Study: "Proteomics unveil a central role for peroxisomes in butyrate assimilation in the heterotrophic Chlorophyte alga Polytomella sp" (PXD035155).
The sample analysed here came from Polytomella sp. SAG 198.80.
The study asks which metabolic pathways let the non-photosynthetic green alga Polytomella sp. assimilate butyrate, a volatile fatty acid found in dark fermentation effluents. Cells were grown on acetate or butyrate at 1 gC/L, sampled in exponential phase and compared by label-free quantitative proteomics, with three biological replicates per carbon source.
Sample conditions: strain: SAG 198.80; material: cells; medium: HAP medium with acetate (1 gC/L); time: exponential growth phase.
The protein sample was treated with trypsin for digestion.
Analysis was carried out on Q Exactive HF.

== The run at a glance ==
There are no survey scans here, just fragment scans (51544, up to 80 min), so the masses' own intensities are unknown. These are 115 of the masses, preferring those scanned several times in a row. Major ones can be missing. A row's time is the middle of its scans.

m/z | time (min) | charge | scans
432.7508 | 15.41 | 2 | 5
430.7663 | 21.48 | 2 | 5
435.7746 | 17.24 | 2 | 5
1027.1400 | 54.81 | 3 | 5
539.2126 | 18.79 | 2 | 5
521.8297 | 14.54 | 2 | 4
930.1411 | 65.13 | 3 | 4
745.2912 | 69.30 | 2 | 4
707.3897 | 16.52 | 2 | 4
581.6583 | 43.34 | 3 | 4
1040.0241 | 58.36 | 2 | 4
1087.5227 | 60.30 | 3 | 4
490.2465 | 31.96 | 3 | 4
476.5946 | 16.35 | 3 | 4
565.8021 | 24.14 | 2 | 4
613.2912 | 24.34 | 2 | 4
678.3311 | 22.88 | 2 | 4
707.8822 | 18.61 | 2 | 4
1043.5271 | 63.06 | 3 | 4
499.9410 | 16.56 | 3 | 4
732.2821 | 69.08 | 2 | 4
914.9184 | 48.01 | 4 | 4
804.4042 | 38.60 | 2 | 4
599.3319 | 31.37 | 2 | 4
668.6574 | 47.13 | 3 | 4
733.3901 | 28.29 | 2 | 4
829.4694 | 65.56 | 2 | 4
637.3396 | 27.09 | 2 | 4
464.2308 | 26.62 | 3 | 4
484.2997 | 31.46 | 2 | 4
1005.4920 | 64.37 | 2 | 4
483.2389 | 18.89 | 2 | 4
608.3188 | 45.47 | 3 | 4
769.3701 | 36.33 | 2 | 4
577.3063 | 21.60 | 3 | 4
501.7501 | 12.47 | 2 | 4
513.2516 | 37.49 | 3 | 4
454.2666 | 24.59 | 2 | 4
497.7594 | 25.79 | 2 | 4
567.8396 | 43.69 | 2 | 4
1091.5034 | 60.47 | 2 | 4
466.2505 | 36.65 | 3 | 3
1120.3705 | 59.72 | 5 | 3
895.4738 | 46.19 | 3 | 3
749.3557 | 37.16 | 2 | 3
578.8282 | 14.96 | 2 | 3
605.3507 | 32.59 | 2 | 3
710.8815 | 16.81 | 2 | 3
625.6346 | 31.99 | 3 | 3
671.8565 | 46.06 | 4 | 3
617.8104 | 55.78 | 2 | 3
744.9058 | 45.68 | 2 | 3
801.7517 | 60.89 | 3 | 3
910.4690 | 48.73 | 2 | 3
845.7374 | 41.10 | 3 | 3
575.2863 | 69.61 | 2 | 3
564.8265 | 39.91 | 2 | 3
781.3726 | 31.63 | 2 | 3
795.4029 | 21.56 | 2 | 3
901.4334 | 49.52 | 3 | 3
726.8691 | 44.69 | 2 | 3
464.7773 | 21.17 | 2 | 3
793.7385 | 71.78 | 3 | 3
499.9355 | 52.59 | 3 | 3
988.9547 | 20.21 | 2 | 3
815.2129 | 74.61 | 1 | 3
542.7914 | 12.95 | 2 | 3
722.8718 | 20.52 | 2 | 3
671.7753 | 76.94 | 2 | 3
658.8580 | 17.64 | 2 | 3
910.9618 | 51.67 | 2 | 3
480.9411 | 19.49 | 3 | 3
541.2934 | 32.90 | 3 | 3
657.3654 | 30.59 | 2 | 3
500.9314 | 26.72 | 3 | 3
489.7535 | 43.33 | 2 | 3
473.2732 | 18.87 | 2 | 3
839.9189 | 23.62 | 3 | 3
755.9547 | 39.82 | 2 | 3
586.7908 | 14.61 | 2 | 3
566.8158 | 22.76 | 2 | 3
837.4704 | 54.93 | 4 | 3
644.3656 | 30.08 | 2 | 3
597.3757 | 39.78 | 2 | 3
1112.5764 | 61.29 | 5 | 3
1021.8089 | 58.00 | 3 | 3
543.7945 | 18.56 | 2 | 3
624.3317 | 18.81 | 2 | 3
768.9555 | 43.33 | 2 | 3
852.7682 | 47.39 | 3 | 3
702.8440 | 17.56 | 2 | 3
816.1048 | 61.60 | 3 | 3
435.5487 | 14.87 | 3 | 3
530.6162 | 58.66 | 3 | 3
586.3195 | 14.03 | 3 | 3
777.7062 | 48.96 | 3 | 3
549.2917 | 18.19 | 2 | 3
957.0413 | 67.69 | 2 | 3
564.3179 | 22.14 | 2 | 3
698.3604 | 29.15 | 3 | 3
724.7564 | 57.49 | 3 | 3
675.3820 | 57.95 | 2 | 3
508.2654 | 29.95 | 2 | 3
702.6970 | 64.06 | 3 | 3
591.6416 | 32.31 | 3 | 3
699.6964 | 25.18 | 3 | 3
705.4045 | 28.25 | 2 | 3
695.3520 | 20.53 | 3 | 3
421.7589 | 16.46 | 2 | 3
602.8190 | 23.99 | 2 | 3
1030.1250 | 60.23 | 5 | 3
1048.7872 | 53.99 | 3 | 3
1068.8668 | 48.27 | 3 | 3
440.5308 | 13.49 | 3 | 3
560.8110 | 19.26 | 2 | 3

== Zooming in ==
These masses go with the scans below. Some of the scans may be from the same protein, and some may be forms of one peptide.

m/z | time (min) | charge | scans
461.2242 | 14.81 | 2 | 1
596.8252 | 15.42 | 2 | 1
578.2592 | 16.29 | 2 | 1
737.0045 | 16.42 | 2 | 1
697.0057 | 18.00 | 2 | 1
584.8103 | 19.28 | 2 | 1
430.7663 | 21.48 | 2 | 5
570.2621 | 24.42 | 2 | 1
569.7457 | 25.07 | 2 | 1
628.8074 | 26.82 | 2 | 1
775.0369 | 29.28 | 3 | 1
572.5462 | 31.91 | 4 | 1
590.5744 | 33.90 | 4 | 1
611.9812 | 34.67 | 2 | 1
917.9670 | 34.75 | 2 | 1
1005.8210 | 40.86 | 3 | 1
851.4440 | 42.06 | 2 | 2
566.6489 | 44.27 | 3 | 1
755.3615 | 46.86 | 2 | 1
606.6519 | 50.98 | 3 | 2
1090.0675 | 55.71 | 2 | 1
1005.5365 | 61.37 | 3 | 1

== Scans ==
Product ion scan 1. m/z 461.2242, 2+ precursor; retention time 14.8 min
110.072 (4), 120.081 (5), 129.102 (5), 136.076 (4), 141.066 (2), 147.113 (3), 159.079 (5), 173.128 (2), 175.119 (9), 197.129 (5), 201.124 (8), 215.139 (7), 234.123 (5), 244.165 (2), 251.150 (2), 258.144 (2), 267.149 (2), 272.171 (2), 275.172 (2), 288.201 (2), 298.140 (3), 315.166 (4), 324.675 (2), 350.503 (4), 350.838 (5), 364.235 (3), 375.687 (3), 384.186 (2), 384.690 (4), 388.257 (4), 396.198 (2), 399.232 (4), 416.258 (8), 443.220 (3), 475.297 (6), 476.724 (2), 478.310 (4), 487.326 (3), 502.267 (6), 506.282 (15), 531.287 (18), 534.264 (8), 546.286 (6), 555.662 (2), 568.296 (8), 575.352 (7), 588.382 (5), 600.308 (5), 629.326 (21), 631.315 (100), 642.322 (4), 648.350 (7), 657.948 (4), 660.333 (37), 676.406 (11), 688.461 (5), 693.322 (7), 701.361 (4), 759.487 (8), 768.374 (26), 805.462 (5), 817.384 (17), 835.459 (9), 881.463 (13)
Best candidate: NFEDQIR (confidence 0.95)
Peak identities: y5 = 660.333, y4 = 531.287, y1 = 175.119, y3 = 416.258, immonium F = 120.081, a2 = 234.123, y3-NH3 = 399.232, y5-H2O = 642.322, y2 = 288.201

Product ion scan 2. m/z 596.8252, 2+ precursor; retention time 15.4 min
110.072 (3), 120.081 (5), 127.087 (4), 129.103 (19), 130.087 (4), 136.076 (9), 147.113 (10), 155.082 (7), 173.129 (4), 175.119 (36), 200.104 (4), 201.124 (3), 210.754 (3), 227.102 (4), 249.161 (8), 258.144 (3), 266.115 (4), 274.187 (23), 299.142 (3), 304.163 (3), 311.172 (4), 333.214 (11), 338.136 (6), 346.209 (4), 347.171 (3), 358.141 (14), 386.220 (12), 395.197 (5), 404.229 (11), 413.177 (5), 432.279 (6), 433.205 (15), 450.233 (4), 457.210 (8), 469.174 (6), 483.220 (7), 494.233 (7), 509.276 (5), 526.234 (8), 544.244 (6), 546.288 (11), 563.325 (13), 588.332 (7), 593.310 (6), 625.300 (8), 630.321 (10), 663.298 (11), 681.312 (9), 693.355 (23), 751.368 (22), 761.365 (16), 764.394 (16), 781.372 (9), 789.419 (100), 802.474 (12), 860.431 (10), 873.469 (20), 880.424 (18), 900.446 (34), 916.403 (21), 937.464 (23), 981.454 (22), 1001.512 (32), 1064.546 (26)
Best candidate: KFQPEMVSVK (confidence 0.99)
Peak identities: y7 = 789.419, y8-NH3 = 900.446, y9 = 1064.546, y1-H2O = 129.103, b6 = 761.365, int. PEM = 358.141, y5 = 563.325, b3-H2O = 386.220, y3 = 333.214, b3 = 404.229, b7 = 860.431, b5 = 630.321, y1 = 147.113, int. PEMV = 457.210, int. PEMVS = 544.244, y4 = 432.279, immonium F = 120.081, y8-H2O²⁺ = 450.233, y1-NH3 = 130.087
Further peaks fit a co-eluting peptide: ETAQAFIGNDK, 2+, precursor 597.29. Ions: y4 = 433.205, y5 = 546.288, y6 = 693.355, y7 = 764.394

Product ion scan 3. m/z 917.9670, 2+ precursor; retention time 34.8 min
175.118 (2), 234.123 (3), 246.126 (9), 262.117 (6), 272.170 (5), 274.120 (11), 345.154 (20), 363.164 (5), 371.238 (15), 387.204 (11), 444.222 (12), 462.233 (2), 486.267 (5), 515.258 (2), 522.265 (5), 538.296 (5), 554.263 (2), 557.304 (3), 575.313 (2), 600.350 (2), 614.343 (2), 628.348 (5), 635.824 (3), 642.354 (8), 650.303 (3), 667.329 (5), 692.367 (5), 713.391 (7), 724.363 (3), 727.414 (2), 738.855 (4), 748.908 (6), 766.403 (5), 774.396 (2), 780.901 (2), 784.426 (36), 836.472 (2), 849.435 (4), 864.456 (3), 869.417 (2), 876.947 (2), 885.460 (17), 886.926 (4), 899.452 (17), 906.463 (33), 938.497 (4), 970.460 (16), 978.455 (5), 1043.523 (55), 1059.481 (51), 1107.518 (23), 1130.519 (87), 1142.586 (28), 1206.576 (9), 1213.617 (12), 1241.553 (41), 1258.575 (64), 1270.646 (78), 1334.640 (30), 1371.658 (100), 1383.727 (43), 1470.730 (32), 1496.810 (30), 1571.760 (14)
Best candidate: C(+57.02)ILLGAVHGM(+15.99)VESLYR isolated at M+1 (confidence 0.90)
Peak identities: y12-CH4SO = 1270.646, y9-CH4SO = 1043.523, y13-CH4SO = 1383.727, y8-CH4SO = 906.463, y14-CH4SO = 1496.810, y12 = 1334.640, y10-CH4SO = 1142.586, y9 = 1107.518, p-CH4SO²⁺ = 885.460, y8 = 970.460, y11-CH4SO = 1213.617, b2 = 274.120, b3 = 387.204, a2 = 246.126, y10 = 1206.576, y14-CH4SO²⁺ = 748.908, y5 = 667.329, y4 = 538.296, y6 = 766.403, y13-CH4SO²⁺ = 692.367, y9-CH4SO²⁺ = 522.265, b6 = 628.348, y7-CH4SO = 849.435, y13²⁺ = 724.363, b5 = 557.304, y5-NH3 = 650.303, y14²⁺ = 780.901, y9²⁺ = 554.263, y1 = 175.118, b7 = 727.414, a6 = 600.350

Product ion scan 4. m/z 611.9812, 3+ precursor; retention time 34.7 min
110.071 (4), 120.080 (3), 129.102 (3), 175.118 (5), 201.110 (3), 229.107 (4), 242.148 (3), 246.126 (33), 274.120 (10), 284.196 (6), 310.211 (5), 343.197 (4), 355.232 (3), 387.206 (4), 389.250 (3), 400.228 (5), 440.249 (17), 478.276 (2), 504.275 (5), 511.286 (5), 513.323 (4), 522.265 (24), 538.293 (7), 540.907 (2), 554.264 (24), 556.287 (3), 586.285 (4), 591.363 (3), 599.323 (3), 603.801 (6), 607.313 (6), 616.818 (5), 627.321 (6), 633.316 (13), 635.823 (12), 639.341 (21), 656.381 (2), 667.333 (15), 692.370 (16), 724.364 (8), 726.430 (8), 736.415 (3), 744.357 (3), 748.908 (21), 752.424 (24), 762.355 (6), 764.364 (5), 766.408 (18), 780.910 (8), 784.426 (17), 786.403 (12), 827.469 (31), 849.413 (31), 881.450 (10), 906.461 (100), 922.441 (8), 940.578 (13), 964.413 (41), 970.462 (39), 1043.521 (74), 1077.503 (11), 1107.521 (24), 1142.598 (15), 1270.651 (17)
Best candidate: C(+57.02)ILLGAVHGM(+15.99)VESLYR (confidence 0.99)
Peak identities: y8-CH4SO = 906.461, y9-CH4SO = 1043.521, y8 = 970.462, a2 = 246.126, y9²⁺ = 554.264, y9-CH4SO²⁺ = 522.265, y9 = 1107.521, y14-CH4SO²⁺ = 748.908, y6 = 766.408, y12-CH4SO = 1270.651, y13-CH4SO²⁺ = 692.370, y5 = 667.333, b2 = 274.120, y13²⁺ = 724.364, y14²⁺ = 780.910, y4 = 538.293, int. LLG = 284.196, y10²⁺ = 603.801, y1 = 175.118, b3 = 387.206, immonium H = 110.071, int. LGA = 242.148, int. LLGA = 355.232

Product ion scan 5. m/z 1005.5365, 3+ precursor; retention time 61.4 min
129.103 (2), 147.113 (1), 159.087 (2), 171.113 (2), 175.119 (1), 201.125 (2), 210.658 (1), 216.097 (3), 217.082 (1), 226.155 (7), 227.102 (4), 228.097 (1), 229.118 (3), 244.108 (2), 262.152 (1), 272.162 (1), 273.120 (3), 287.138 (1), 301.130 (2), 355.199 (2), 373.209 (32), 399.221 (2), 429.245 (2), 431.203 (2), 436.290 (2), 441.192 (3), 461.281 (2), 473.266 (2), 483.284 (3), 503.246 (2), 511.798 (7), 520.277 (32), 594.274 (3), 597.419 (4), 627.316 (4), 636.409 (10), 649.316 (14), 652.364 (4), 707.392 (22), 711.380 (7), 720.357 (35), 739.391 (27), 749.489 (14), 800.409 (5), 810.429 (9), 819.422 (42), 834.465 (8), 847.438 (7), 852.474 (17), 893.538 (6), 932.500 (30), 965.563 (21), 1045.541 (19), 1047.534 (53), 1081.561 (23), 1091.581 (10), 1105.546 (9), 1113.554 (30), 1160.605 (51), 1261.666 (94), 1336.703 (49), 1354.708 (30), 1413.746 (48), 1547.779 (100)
Best candidate: DTPKPLSILGSTGSIGTQTLDIVAEFPEK (confidence 0.99)
Peak identities: y14 = 1547.779, y11 = 1261.666, y9 = 1047.534, y10 = 1160.605, b14-H2O = 1336.703, y7 = 819.422, y6 = 720.357, y4 = 520.277, y3 = 373.209, b14 = 1354.708, y8 = 932.500, b7 = 739.391, b9 = 965.563, b8 = 852.474, y5 = 649.316, int. PKPLSI = 636.409, b8-H2O = 834.465, b10²⁺ = 511.798, int. PK = 226.155, b6 = 652.364, int. PE = 227.102, int. LD = 229.118, b9²⁺ = 483.284, y4-NH3 = 503.246, y3-H2O = 355.199, int. DIVA = 399.221, int. PKPL = 436.290, int. LS = 201.125, y1-H2O = 129.103, int. LG = 171.113, b2 = 217.082, y1 = 147.113, int. IGT = 272.162

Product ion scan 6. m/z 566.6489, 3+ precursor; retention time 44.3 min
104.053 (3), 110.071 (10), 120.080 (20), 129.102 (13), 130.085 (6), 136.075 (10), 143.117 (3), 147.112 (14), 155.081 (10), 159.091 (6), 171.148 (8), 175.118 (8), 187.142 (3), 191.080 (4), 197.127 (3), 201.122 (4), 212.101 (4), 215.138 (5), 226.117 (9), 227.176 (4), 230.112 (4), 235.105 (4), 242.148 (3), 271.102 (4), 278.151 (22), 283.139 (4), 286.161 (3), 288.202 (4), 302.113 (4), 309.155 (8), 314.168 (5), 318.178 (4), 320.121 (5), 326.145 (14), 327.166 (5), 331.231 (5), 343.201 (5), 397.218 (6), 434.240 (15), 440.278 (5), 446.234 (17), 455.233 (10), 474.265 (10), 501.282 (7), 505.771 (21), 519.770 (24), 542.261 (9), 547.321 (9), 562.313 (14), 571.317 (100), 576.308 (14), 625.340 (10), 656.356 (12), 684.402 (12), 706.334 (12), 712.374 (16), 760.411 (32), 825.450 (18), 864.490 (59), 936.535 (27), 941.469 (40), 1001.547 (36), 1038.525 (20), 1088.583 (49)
Best candidate: PGATLGLSHGFLLGVMK (confidence 0.99)
Peak identities: y8 = 864.490, y10 = 1088.583, y9 = 1001.547, b11²⁺ = 519.770, y2 = 278.151, immonium F = 120.080, b11 = 1038.525, b10²⁺ = 446.234, y4 = 434.240, b12²⁺ = 576.308, y1 = 147.112, y1-H2O = 129.102, immonium H = 110.071, b2 = 155.081, int. HGFL = 455.233, y5 = 547.321, b3 = 226.117, b4-H2O = 309.155, y9²⁺ = 501.282, y1-NH3 = 130.085, b4 = 327.166, int. TL = 215.138, int. GAT-H2O = 212.101, int. LL = 227.176, int. LS = 201.122, int. GAT = 230.112, int. GFL = 318.178, int. TL-H2O = 197.127, int. TL-CO = 187.142, immonium M = 104.053

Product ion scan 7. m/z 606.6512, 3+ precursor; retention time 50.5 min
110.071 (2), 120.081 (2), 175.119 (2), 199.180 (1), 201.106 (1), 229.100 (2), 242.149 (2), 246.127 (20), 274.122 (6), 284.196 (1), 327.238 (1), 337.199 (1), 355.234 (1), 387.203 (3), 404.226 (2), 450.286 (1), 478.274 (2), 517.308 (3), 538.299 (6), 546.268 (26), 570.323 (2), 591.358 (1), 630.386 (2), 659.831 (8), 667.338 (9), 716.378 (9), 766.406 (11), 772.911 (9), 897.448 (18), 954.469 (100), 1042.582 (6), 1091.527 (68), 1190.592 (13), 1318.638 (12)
Relative to scan 4, this peptide measures about 15.99 Da lighter. The peaks in common include that scan's b2, b3, y1, y4, y5 and y6. Moved by the same mass, divided by the ion's charge: scan 4's y8 to 954.469, y9 to 1091.527, y9²⁺ to 546.268, y13²⁺ to 716.378, y14²⁺ to 772.911.
Best candidate: C(+57.02)ILLGAVHGMVESLYR (confidence 0.99)
Peak identities: y8 = 954.469, y9 = 1091.527, y9²⁺ = 546.268, a2 = 246.127, y7 = 897.448, y10 = 1190.592, y6 = 766.406, y14²⁺ = 772.911, y5 = 667.338, y13²⁺ = 716.378, y12²⁺ = 659.831, y4 = 538.299, b2 = 274.122, b3 = 387.203, immonium H = 110.071, y1 = 175.119, int. LGA = 242.149, int. LLGA = 355.234, int. LLG = 284.196

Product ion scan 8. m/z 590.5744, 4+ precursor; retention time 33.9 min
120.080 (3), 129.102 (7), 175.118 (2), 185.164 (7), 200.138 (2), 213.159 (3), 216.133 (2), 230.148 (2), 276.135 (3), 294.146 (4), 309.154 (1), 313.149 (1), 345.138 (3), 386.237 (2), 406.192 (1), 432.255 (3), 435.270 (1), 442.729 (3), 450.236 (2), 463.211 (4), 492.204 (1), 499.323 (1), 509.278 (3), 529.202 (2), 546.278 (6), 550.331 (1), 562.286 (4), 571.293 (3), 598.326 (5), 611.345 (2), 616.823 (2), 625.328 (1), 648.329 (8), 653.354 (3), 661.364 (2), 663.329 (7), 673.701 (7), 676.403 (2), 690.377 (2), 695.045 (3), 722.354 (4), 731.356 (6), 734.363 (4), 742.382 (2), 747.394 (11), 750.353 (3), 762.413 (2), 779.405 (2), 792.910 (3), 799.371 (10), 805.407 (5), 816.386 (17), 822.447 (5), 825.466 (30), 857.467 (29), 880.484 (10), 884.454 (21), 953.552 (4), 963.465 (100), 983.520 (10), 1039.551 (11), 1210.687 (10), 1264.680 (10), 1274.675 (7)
Best candidate: VLASM(+15.99)KPGATLGLSHGFLLGVM(+15.99)K (confidence 0.90)
Peak identities: y17-CH4SO²⁺ = 825.466, y17²⁺ = 857.467, y8 = 880.484, y12-CH4SO = 1210.687, y12 = 1274.675, y1-H2O = 129.102, a2 = 185.164, y9-CH4SO = 953.552, y2 = 294.146, y2-H2O = 276.135, immonium F = 120.080, b2 = 213.159, y9²⁺ = 509.278, y4 = 450.236, y6 = 676.403, y4-CH4SO = 386.237, y2-CH4SO = 230.148, y5-CH4SO = 499.323

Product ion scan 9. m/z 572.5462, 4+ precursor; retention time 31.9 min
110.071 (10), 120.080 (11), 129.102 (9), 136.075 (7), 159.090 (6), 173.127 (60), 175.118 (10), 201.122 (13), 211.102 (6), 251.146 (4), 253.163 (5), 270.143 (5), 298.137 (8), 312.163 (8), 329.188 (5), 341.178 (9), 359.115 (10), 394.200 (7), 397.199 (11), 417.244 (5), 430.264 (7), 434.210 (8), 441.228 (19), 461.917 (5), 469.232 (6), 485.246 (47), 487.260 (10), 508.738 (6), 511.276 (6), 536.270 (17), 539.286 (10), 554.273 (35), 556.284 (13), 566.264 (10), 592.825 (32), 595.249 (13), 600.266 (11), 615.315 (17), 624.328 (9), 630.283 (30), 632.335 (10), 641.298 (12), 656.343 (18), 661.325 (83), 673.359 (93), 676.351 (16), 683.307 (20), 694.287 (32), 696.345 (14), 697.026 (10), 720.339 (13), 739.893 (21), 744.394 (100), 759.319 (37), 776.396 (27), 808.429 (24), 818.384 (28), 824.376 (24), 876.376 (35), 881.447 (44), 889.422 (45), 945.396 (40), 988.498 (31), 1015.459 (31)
Best candidate: SLNEDIHKLEAGVHAVSGTPGR (confidence 0.90)
Peak identities: y8 = 744.394, y7 = 673.359, a2 = 173.127, y9 = 881.447, y16²⁺ = 808.429, y15²⁺ = 739.893, y9²⁺ = 441.228, y7-NH3 = 656.343, y18³⁺ = 615.315, y20³⁺ = 696.345, y6-H2O = 556.284, b2 = 201.122, immonium H = 110.071, y5 = 487.260, y1 = 175.118, y16³⁺ = 539.286, int. NED = 359.115, b3-NH3 = 298.137, y3-NH3 = 312.163, b8²⁺ = 469.232, y3 = 329.188

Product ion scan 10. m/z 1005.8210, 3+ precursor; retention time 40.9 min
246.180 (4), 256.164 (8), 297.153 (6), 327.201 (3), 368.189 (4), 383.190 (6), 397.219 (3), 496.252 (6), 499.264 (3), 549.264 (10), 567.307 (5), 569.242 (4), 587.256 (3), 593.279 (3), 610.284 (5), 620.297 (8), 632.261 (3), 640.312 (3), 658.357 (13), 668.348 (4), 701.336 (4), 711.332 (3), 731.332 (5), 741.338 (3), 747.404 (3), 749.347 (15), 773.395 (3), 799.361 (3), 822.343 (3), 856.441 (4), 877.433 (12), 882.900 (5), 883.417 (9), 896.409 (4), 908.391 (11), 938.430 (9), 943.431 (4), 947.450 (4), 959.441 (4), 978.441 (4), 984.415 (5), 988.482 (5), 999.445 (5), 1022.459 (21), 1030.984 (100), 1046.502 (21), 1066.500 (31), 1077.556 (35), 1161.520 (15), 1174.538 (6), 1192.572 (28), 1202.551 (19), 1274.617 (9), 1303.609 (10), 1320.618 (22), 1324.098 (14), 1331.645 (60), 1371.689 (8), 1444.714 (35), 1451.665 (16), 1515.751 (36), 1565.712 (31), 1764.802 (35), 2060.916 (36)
Best candidate: VGVIGWGSQAPAQAQNMQDSLKEAGMDVK (confidence 0.99)
Peak identities: y19²⁺ = 1030.984, y19 = 2060.916, y10 = 1077.556, y16 = 1764.802, y14 = 1565.712, y20²⁺ = 1066.500, y11 = 1192.572, y12 = 1320.618, y19-NH3²⁺ = 1022.459, y23²⁺ = 1202.551, y13 = 1451.665, y7 = 749.347, y25²⁺ = 1324.098, y8 = 877.433, y5 = 549.264, y12-NH3 = 1303.609, y17-NH3²⁺ = 938.430, b3 = 256.164, y6 = 620.297, int. QAP = 297.153, y7-H2O = 731.332, y16²⁺ = 882.900, int. PAQAQN = 610.284, y2 = 246.180, int. QAPA = 368.189, int. GVIG = 327.201

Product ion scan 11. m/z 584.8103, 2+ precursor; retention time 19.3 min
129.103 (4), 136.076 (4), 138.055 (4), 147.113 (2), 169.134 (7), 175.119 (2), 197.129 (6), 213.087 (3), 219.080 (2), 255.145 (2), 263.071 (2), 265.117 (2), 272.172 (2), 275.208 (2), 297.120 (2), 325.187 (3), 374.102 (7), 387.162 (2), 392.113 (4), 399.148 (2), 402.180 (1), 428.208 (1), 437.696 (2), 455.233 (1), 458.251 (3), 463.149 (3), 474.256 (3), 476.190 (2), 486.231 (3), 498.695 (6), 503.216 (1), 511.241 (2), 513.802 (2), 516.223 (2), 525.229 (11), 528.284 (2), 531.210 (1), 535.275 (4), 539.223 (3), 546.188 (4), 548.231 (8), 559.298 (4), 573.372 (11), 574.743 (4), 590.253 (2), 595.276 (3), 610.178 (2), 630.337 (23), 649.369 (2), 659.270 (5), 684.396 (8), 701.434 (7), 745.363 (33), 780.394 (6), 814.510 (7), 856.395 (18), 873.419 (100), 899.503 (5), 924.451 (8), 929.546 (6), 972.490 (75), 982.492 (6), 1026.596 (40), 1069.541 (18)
Best candidate: VPVQDATWPR (confidence 0.99)
Peak identities: y7 = 873.419, y8 = 972.490, y6 = 745.363, y5 = 630.337, y7-NH3 = 856.395, y9 = 1069.541, a2 = 169.134, b2 = 197.129, y9²⁺ = 535.275, y4 = 559.298, int. PVQ = 325.187, y3 = 458.251, y2-NH3 = 255.145, y2 = 272.172, y1 = 175.119, y7-H2O²⁺ = 428.208

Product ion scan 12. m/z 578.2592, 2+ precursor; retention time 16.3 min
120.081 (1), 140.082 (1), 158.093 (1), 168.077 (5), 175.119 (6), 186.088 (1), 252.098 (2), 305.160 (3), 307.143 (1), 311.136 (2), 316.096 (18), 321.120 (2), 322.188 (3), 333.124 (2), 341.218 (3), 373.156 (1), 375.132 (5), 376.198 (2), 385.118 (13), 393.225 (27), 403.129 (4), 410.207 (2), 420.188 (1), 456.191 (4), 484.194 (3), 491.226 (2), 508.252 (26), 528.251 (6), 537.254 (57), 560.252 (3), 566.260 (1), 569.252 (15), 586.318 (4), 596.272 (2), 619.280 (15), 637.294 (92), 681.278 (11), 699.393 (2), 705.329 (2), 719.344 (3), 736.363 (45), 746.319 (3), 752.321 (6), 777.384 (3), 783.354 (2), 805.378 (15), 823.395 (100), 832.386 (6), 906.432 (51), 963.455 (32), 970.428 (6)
Best candidate: QGM(+15.99)SVEDAFR (confidence 0.99)
Peak identities: y7 = 823.395, y5 = 637.294, y8-CH4SO = 906.432, y6 = 736.363, y9-CH4SO = 963.455, y3 = 393.225, y4 = 508.252, b3-NH3 = 316.096, p-H2O²⁺ = 569.252, y7-H2O = 805.378, y5-H2O = 619.280, y8 = 970.428, y1 = 175.119, b2-H2O = 168.077, b4-NH3 = 403.129, y2-NH3 = 305.160, y2 = 322.188, y3-NH3 = 376.198, b3 = 333.124, y4-NH3 = 491.226, a2 = 158.093, immonium F = 120.081, b2 = 186.088

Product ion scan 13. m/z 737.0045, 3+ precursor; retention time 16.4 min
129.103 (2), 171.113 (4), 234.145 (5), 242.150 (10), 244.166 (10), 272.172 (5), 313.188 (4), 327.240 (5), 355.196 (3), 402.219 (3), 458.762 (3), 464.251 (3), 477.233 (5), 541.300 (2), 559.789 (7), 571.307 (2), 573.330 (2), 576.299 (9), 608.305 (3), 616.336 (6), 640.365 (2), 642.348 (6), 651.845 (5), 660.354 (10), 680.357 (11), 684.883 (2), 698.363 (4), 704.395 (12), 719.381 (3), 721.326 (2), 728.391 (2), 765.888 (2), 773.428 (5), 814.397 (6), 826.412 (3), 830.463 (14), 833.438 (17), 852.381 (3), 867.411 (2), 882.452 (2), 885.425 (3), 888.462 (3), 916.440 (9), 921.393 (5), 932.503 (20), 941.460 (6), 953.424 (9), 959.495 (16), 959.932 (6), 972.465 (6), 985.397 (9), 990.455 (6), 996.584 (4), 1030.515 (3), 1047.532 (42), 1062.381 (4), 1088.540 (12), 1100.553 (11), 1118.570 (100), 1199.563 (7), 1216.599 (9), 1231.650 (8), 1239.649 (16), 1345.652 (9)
Best candidate: SSNSGDEGKEQEEGLSSLEPK isolated at M+2 (confidence 0.95); or SSN(+0.98)SGDEGKEQEEGLSSLEPK isolated at M+1 (confidence 0.05)
Peak identities for the first candidate: y9 = 959.495, y8 = 830.463, y10 = 1088.540, y6 = 660.354, y2 = 244.166, y12 = 1345.652, y11 = 1216.599, y17²⁺ = 916.440, y11-NH3 = 1199.563, y6-H2O = 642.348, y18²⁺ = 959.932, y7 = 773.428, y3-H2O = 355.196, y1-H2O = 129.103, y5 = 573.330, y14²⁺ = 765.888

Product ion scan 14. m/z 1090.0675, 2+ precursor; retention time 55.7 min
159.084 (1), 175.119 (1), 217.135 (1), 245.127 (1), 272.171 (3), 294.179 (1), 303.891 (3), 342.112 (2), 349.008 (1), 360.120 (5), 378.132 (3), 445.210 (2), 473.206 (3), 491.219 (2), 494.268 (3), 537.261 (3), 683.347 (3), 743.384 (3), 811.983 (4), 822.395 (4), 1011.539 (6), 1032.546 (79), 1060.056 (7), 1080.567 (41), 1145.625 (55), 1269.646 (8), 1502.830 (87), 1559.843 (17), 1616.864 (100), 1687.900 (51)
Best candidate: ETM(+15.99)IAGGPFILPLAQEYGVR isolated at M+1 (confidence 0.99)
Peak identities: y15 = 1616.864, y13 = 1502.830, y9 = 1032.546, y10 = 1145.625, y16 = 1687.900, p-H2O²⁺ = 1080.567, y14 = 1559.843, b3-H2O = 360.120, y7 = 822.395, b3 = 378.132, b4-H2O = 473.206, y4 = 494.268, b4 = 491.219, y1 = 175.119, int. PF = 245.127

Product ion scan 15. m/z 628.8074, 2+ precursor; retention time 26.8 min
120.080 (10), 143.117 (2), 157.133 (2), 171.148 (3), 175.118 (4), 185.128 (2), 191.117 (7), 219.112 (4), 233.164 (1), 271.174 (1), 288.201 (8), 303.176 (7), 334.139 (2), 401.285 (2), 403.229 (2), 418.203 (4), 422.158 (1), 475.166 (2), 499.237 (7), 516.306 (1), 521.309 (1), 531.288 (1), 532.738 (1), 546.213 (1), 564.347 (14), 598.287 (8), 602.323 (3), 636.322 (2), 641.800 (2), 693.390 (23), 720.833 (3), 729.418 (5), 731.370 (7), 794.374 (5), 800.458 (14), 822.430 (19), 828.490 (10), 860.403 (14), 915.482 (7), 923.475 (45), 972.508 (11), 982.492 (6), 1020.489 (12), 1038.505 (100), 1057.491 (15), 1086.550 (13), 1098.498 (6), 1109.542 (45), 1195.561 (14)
Best candidate: FADTEEYIIR (confidence 0.99)
Peak identities: y8 = 1038.505, y9 = 1109.542, y7 = 923.475, y5 = 693.390, y6 = 822.430, y4 = 564.347, y8-H2O = 1020.489, immonium F = 120.080, y2 = 288.201, a2 = 191.117, b2 = 219.112, y1 = 175.118, y3 = 401.285, b3 = 334.139, int. DTEE = 475.166, b5-H2O = 546.213, y2-NH3 = 271.174

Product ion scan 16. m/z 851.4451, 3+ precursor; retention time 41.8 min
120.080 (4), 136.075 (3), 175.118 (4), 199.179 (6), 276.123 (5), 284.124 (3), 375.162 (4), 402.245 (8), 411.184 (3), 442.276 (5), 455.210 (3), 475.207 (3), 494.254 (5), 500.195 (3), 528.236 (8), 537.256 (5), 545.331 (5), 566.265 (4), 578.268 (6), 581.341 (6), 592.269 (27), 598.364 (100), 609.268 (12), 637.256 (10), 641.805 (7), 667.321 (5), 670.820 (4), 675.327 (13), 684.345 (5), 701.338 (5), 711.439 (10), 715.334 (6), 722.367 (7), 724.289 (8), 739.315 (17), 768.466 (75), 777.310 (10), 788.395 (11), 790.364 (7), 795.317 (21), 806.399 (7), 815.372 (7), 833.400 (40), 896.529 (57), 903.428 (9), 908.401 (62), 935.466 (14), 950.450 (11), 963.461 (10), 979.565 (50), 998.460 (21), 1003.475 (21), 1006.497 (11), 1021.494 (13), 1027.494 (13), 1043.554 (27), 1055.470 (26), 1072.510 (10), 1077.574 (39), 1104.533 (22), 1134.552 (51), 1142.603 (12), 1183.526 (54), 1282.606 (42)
Best candidate: ILPADSEHSAIFQVM(+15.99)QGLPVGGLR isolated at M+1 (confidence 0.75); or ILPADSEHSAIFQ(+0.98)VM(+15.99)QGLPVGGLR (confidence 0.15)
Peak identities for the first candidate: y6 = 598.364, y8 = 768.466, y9 = 896.529, b11 = 1134.552, y10-CH4SO = 979.565, y10 = 1043.554, b10-H2O = 1003.475, b10 = 1021.494, b9 = 950.450, y7 = 711.439, int. PADSEH = 637.256, y4 = 402.245, a2 = 199.179, y6-NH3 = 581.341, y1 = 175.118, immonium F = 120.080, int. PADSE = 500.195, int. PAD = 284.124

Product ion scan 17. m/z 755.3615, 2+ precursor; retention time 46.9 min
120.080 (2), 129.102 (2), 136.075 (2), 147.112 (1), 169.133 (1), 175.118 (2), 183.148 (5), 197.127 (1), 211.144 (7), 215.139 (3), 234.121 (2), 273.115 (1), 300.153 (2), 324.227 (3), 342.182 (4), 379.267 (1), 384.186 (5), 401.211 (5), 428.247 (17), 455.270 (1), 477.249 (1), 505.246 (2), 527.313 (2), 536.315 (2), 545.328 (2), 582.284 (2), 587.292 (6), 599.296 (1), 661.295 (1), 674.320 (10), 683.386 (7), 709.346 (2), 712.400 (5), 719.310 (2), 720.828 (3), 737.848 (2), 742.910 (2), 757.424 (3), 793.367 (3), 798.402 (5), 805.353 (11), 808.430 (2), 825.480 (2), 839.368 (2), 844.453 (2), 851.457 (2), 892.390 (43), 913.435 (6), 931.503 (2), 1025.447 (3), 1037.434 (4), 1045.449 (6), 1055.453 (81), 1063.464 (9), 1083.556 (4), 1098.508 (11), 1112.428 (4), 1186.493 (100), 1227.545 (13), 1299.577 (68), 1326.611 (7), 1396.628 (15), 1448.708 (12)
Best candidate: LPLMYSMSWPER (confidence 0.99)
Peak identities: y9 = 1186.493, y8 = 1055.453, y10 = 1299.577, y7 = 892.390, y11 = 1396.628, y6 = 805.353, y5 = 674.320, b2 = 211.144, y4 = 587.292, y3 = 401.211, y3-NH3 = 384.186, a2 = 183.148, y8-H2O = 1037.434, int. PLM = 342.182, b3 = 324.227, y1 = 175.118, int. PLMY = 505.246, immonium Y = 136.075, b4 = 455.270

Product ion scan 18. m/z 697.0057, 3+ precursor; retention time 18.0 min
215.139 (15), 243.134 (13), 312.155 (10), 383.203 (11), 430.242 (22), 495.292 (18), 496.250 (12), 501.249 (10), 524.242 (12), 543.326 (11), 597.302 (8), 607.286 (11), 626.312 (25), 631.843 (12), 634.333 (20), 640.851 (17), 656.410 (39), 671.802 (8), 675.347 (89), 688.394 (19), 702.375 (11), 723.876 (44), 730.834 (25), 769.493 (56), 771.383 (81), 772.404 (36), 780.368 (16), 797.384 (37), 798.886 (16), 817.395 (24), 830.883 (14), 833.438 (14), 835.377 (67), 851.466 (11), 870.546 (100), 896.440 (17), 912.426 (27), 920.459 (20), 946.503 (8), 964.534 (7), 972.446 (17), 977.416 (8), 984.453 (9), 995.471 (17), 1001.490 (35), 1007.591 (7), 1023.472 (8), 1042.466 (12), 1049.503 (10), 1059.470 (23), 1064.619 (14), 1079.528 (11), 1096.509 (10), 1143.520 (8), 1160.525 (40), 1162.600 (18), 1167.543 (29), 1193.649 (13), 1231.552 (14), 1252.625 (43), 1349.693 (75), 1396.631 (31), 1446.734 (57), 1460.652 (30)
Best candidate: LESVTVTQATSHPNWSM(+15.99)GK (confidence 0.99)
Peak identities: y7-CH4SO = 771.383, y7 = 835.377, y10 = 1160.525, y13 = 1460.652, y13²⁺ = 730.834, b15-H2O²⁺ = 817.395, y9 = 1059.470, y9-CH4SO = 995.471, y8 = 972.446, y14²⁺ = 780.368, a2 = 215.139, y11 = 1231.552, b2 = 243.134, b3-H2O = 312.155, y12-NH3²⁺ = 671.802

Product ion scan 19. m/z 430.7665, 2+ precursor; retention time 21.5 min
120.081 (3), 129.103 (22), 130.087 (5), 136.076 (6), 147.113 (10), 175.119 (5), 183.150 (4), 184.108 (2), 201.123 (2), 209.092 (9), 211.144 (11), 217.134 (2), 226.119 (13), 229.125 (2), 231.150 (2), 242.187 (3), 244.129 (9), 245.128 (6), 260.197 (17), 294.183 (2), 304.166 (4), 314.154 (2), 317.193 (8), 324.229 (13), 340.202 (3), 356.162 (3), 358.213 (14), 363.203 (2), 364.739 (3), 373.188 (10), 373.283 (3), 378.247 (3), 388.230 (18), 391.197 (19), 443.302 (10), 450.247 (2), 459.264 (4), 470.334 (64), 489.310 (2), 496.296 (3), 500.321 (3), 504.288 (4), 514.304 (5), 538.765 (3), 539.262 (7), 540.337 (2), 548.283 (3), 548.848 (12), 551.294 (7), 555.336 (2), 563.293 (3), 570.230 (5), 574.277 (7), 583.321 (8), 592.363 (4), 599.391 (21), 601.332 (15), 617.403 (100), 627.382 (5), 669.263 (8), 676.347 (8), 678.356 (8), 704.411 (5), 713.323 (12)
Best candidate: DKFPLLK (confidence 0.99)
Peak identities: y5 = 617.403, y4 = 470.334, y1-H2O = 129.103, b3 = 391.197, y2 = 260.197, b5 = 601.332, int. FPL = 358.213, b2-H2O = 226.119, int. PLL = 324.229, int. PL = 211.144, b3-H2O = 373.188, y1 = 147.113, b2 = 244.129, b5-H2O = 583.321, int. FP = 245.128, y1-NH3 = 130.087, int. PL-CO = 183.150, y3 = 373.283, y6-NH3²⁺ = 364.739, y2-H2O = 242.187, immonium F = 120.081, a3 = 363.203, int. FP-CO = 217.134

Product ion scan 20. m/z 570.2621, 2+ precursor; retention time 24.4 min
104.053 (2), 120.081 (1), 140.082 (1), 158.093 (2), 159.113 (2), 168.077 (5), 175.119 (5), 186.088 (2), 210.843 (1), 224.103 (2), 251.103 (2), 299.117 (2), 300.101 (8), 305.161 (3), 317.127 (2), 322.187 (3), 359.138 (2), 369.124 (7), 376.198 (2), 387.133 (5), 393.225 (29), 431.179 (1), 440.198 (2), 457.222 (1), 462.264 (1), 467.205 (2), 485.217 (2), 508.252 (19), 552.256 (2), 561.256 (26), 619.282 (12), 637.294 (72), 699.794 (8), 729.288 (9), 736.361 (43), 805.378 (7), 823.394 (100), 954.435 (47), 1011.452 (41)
Against scan 12, this peptide measures about 15.99 Da lighter. Recurring here: scan 12's b2, y1, y2, y3, y4, y5, y6 and y7. Moved by the same mass: that scan's b3 to 317.127, y8 to 954.435.
Best candidate: QGMSVEDAFR (confidence 0.99)
Peak identities: y7 = 823.394, y5 = 637.294, y8 = 954.435, y6 = 736.361, y9 = 1011.452, y3 = 393.225, p-H2O²⁺ = 561.256, y4 = 508.252, y5-H2O = 619.282, b7-H2O = 729.288, b3-NH3 = 300.101, y7-H2O = 805.378, b2-H2O = 168.077, b4-NH3 = 387.133, y1 = 175.119, y2-NH3 = 305.161, y2 = 322.187, b3 = 317.127, b2 = 186.088, b3-H2O = 299.117, a2 = 158.093, b5-H2O = 485.217, y3-NH3 = 376.198, immonium M = 104.053, int. SVED = 431.179, immonium F = 120.081

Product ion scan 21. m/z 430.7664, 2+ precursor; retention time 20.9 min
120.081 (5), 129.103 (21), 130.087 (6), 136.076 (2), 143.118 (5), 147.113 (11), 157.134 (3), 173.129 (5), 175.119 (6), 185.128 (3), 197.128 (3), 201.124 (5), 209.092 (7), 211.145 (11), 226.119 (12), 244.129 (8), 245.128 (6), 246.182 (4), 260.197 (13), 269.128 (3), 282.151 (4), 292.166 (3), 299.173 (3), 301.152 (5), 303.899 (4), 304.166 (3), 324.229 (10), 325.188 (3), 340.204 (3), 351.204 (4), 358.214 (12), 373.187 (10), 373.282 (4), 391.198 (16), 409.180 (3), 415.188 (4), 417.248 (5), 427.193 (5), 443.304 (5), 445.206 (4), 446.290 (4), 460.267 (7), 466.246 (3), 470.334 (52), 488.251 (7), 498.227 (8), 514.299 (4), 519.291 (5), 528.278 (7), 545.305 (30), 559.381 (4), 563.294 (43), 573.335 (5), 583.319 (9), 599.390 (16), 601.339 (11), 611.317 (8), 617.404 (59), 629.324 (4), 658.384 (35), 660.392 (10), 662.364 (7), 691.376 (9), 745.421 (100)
The same precursor as scan 19. Recurring here: that scan's b2, b3, b5, y1, y2, y3, y4 and y5.
Best candidate: DKFPLLK (confidence 0.99)
Peak identities: y5 = 617.404, y4 = 470.334, y1-H2O = 129.103, b3 = 391.198, y2 = 260.197, int. FPL = 358.214, b2-H2O = 226.119, b5 = 601.339, y1 = 147.113, int. PLL = 324.229, b3-H2O = 373.187, b5-H2O = 583.319, b2 = 244.129, b4 = 488.251, y1-NH3 = 130.087, immonium F = 120.081, y3 = 373.282, b5-H2O²⁺ = 292.166

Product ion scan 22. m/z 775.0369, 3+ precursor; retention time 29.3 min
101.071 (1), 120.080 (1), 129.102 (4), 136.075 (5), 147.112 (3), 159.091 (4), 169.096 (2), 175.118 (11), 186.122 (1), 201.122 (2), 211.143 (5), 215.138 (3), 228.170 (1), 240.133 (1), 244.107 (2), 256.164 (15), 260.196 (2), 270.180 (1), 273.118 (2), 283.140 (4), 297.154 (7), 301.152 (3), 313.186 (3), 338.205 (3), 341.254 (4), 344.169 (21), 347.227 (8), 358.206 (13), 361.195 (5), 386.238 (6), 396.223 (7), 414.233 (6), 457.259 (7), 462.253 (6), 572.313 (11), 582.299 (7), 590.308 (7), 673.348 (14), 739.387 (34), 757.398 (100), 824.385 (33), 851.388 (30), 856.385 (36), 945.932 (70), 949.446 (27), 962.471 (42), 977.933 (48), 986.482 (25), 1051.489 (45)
Best candidate: not identified

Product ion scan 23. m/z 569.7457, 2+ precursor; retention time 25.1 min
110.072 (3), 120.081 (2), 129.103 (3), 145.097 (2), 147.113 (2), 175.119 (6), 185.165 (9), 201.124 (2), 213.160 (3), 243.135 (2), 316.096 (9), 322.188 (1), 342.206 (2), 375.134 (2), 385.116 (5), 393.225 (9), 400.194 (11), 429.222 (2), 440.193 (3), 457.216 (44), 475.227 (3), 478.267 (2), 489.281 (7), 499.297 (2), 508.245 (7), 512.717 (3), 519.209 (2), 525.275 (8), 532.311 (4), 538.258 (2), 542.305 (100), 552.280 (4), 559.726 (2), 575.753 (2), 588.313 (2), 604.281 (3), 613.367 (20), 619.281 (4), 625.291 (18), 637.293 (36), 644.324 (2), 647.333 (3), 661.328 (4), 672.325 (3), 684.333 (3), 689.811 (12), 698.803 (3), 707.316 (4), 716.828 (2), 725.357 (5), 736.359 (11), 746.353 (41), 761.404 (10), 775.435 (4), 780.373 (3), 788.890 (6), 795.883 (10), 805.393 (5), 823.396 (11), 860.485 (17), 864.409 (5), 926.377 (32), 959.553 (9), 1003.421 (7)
Relative to scan 12, the neutral mass is about 17.03 Da lighter. Shared peaks include scan 12's y1, y2, y3, y5, y6 and y7. Moved by the same mass: scan 12's b3 to 316.096.
Best candidate: (-17.03)-QGM(+15.99)SVEDAFR (confidence 0.99)
Peak identities: y5 = 637.293, y6 = 736.359, y7 = 823.396, y3 = 393.225, b3 = 316.096, y1 = 175.119, b4-H2O = 385.116, y5-H2O = 619.281, immonium F = 120.081, y2 = 322.188

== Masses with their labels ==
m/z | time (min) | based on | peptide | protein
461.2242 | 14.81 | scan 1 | NFEDQIR | RNA helicase (A0A7S0VFM7)
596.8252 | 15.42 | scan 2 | KFQPEMVSVK | 1-deoxy-D-xylulose-5-phosphate reductoisomerase (A0A7S0YID7)
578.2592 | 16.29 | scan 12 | QGM(+15.99)SVEDAFR | Acetohydroxy-acid reductoisomerase (A0A7S0UNF4)
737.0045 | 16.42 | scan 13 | SSNSGDEGKEQEEGLSSLEPK isolated at M+2 | 1-deoxy-D-xylulose-5-phosphate reductoisomerase (A0A7S0YID7)
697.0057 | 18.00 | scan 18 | LESVTVTQATSHPNWSM(+15.99)GK | 1-deoxy-D-xylulose-5-phosphate reductoisomerase (A0A7S0YID7)
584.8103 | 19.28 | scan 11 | VPVQDATWPR | 1-deoxy-D-xylulose-5-phosphate reductoisomerase (A0A7S0YID7)
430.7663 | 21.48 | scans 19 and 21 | DKFPLLK | Acetohydroxy-acid reductoisomerase (A0A7S0UNF4)
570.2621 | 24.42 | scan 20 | QGMSVEDAFR | Acetohydroxy-acid reductoisomerase (A0A7S0UNF4)
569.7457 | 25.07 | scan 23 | (-17.03)-QGM(+15.99)SVEDAFR | Acetohydroxy-acid reductoisomerase (A0A7S0UNF4)
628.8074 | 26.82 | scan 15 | FADTEEYIIR | Acetohydroxy-acid reductoisomerase (A0A7S0UNF4)
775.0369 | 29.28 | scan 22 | unlabelled | -
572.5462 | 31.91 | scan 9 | SLNEDIHKLEAGVHAVSGTPGR | RNA helicase (A0A7S0VFM7)
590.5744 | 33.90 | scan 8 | VLASM(+15.99)KPGATLGLSHGFLLGVM(+15.99)K | Acetohydroxy-acid reductoisomerase (A0A7S0UNF4)
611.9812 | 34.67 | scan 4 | C(+57.02)ILLGAVHGM(+15.99)VESLYR | Acetohydroxy-acid reductoisomerase (A0A7S0UNF4)
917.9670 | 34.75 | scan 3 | C(+57.02)ILLGAVHGM(+15.99)VESLYR isolated at M+1 | Acetohydroxy-acid reductoisomerase (A0A7S0UNF4)
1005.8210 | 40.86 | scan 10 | VGVIGWGSQAPAQAQNMQDSLKEAGMDVK | Acetohydroxy-acid reductoisomerase (A0A7S0UNF4)
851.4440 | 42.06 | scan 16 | ILPADSEHSAIFQVM(+15.99)QGLPVGGLR isolated at M+1 (uncertain) | 1-deoxy-D-xylulose-5-phosphate reductoisomerase (A0A7S0YID7)
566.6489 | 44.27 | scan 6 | PGATLGLSHGFLLGVMK | Acetohydroxy-acid reductoisomerase (A0A7S0UNF4)
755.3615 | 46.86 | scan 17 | LPLMYSMSWPER | 1-deoxy-D-xylulose-5-phosphate reductoisomerase (A0A7S0YID7)
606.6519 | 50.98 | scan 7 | C(+57.02)ILLGAVHGMVESLYR | Acetohydroxy-acid reductoisomerase (A0A7S0UNF4)
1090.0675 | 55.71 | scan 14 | ETM(+15.99)IAGGPFILPLAQEYGVR isolated at M+1 | 1-deoxy-D-xylulose-5-phosphate reductoisomerase (A0A7S0YID7)
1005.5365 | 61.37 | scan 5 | DTPKPLSILGSTGSIGTQTLDIVAEFPEK | 1-deoxy-D-xylulose-5-phosphate reductoisomerase (A0A7S0YID7)

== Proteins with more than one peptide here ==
- Scans 1 and 9: 2 peptides of RNA helicase (PPAR00522_LOCUS17444, A0A7S0VFM7, Polytomella parva). These scans cover residues 131-152 and 182-188 of its 397 residues.
- Scans 2, 5, 11, 13, 14, 16, 17 and 18: 8 peptides of 1-deoxy-D-xylulose-5-phosphate reductoisomerase (PPAR00522_LOCUS13279, A0A7S0YID7, Polytomella parva). These scans cover residues 52-80, 101-110, 179-222, 241-259, 321-342 and 443-463 of its 503 residues.
- Scans 3, 4, 6, 7, 8, 10, 12, 15, 19, 20, 21 and 23: 7 peptides of Acetohydroxy-acid reductoisomerase (PPAR00522_LOCUS1196, A0A7S0UNF4, Polytomella parva). These scans cover residues 63-72, 76-82, 91-119, 175-197, 284-299 and 304-313 of its 560 residues.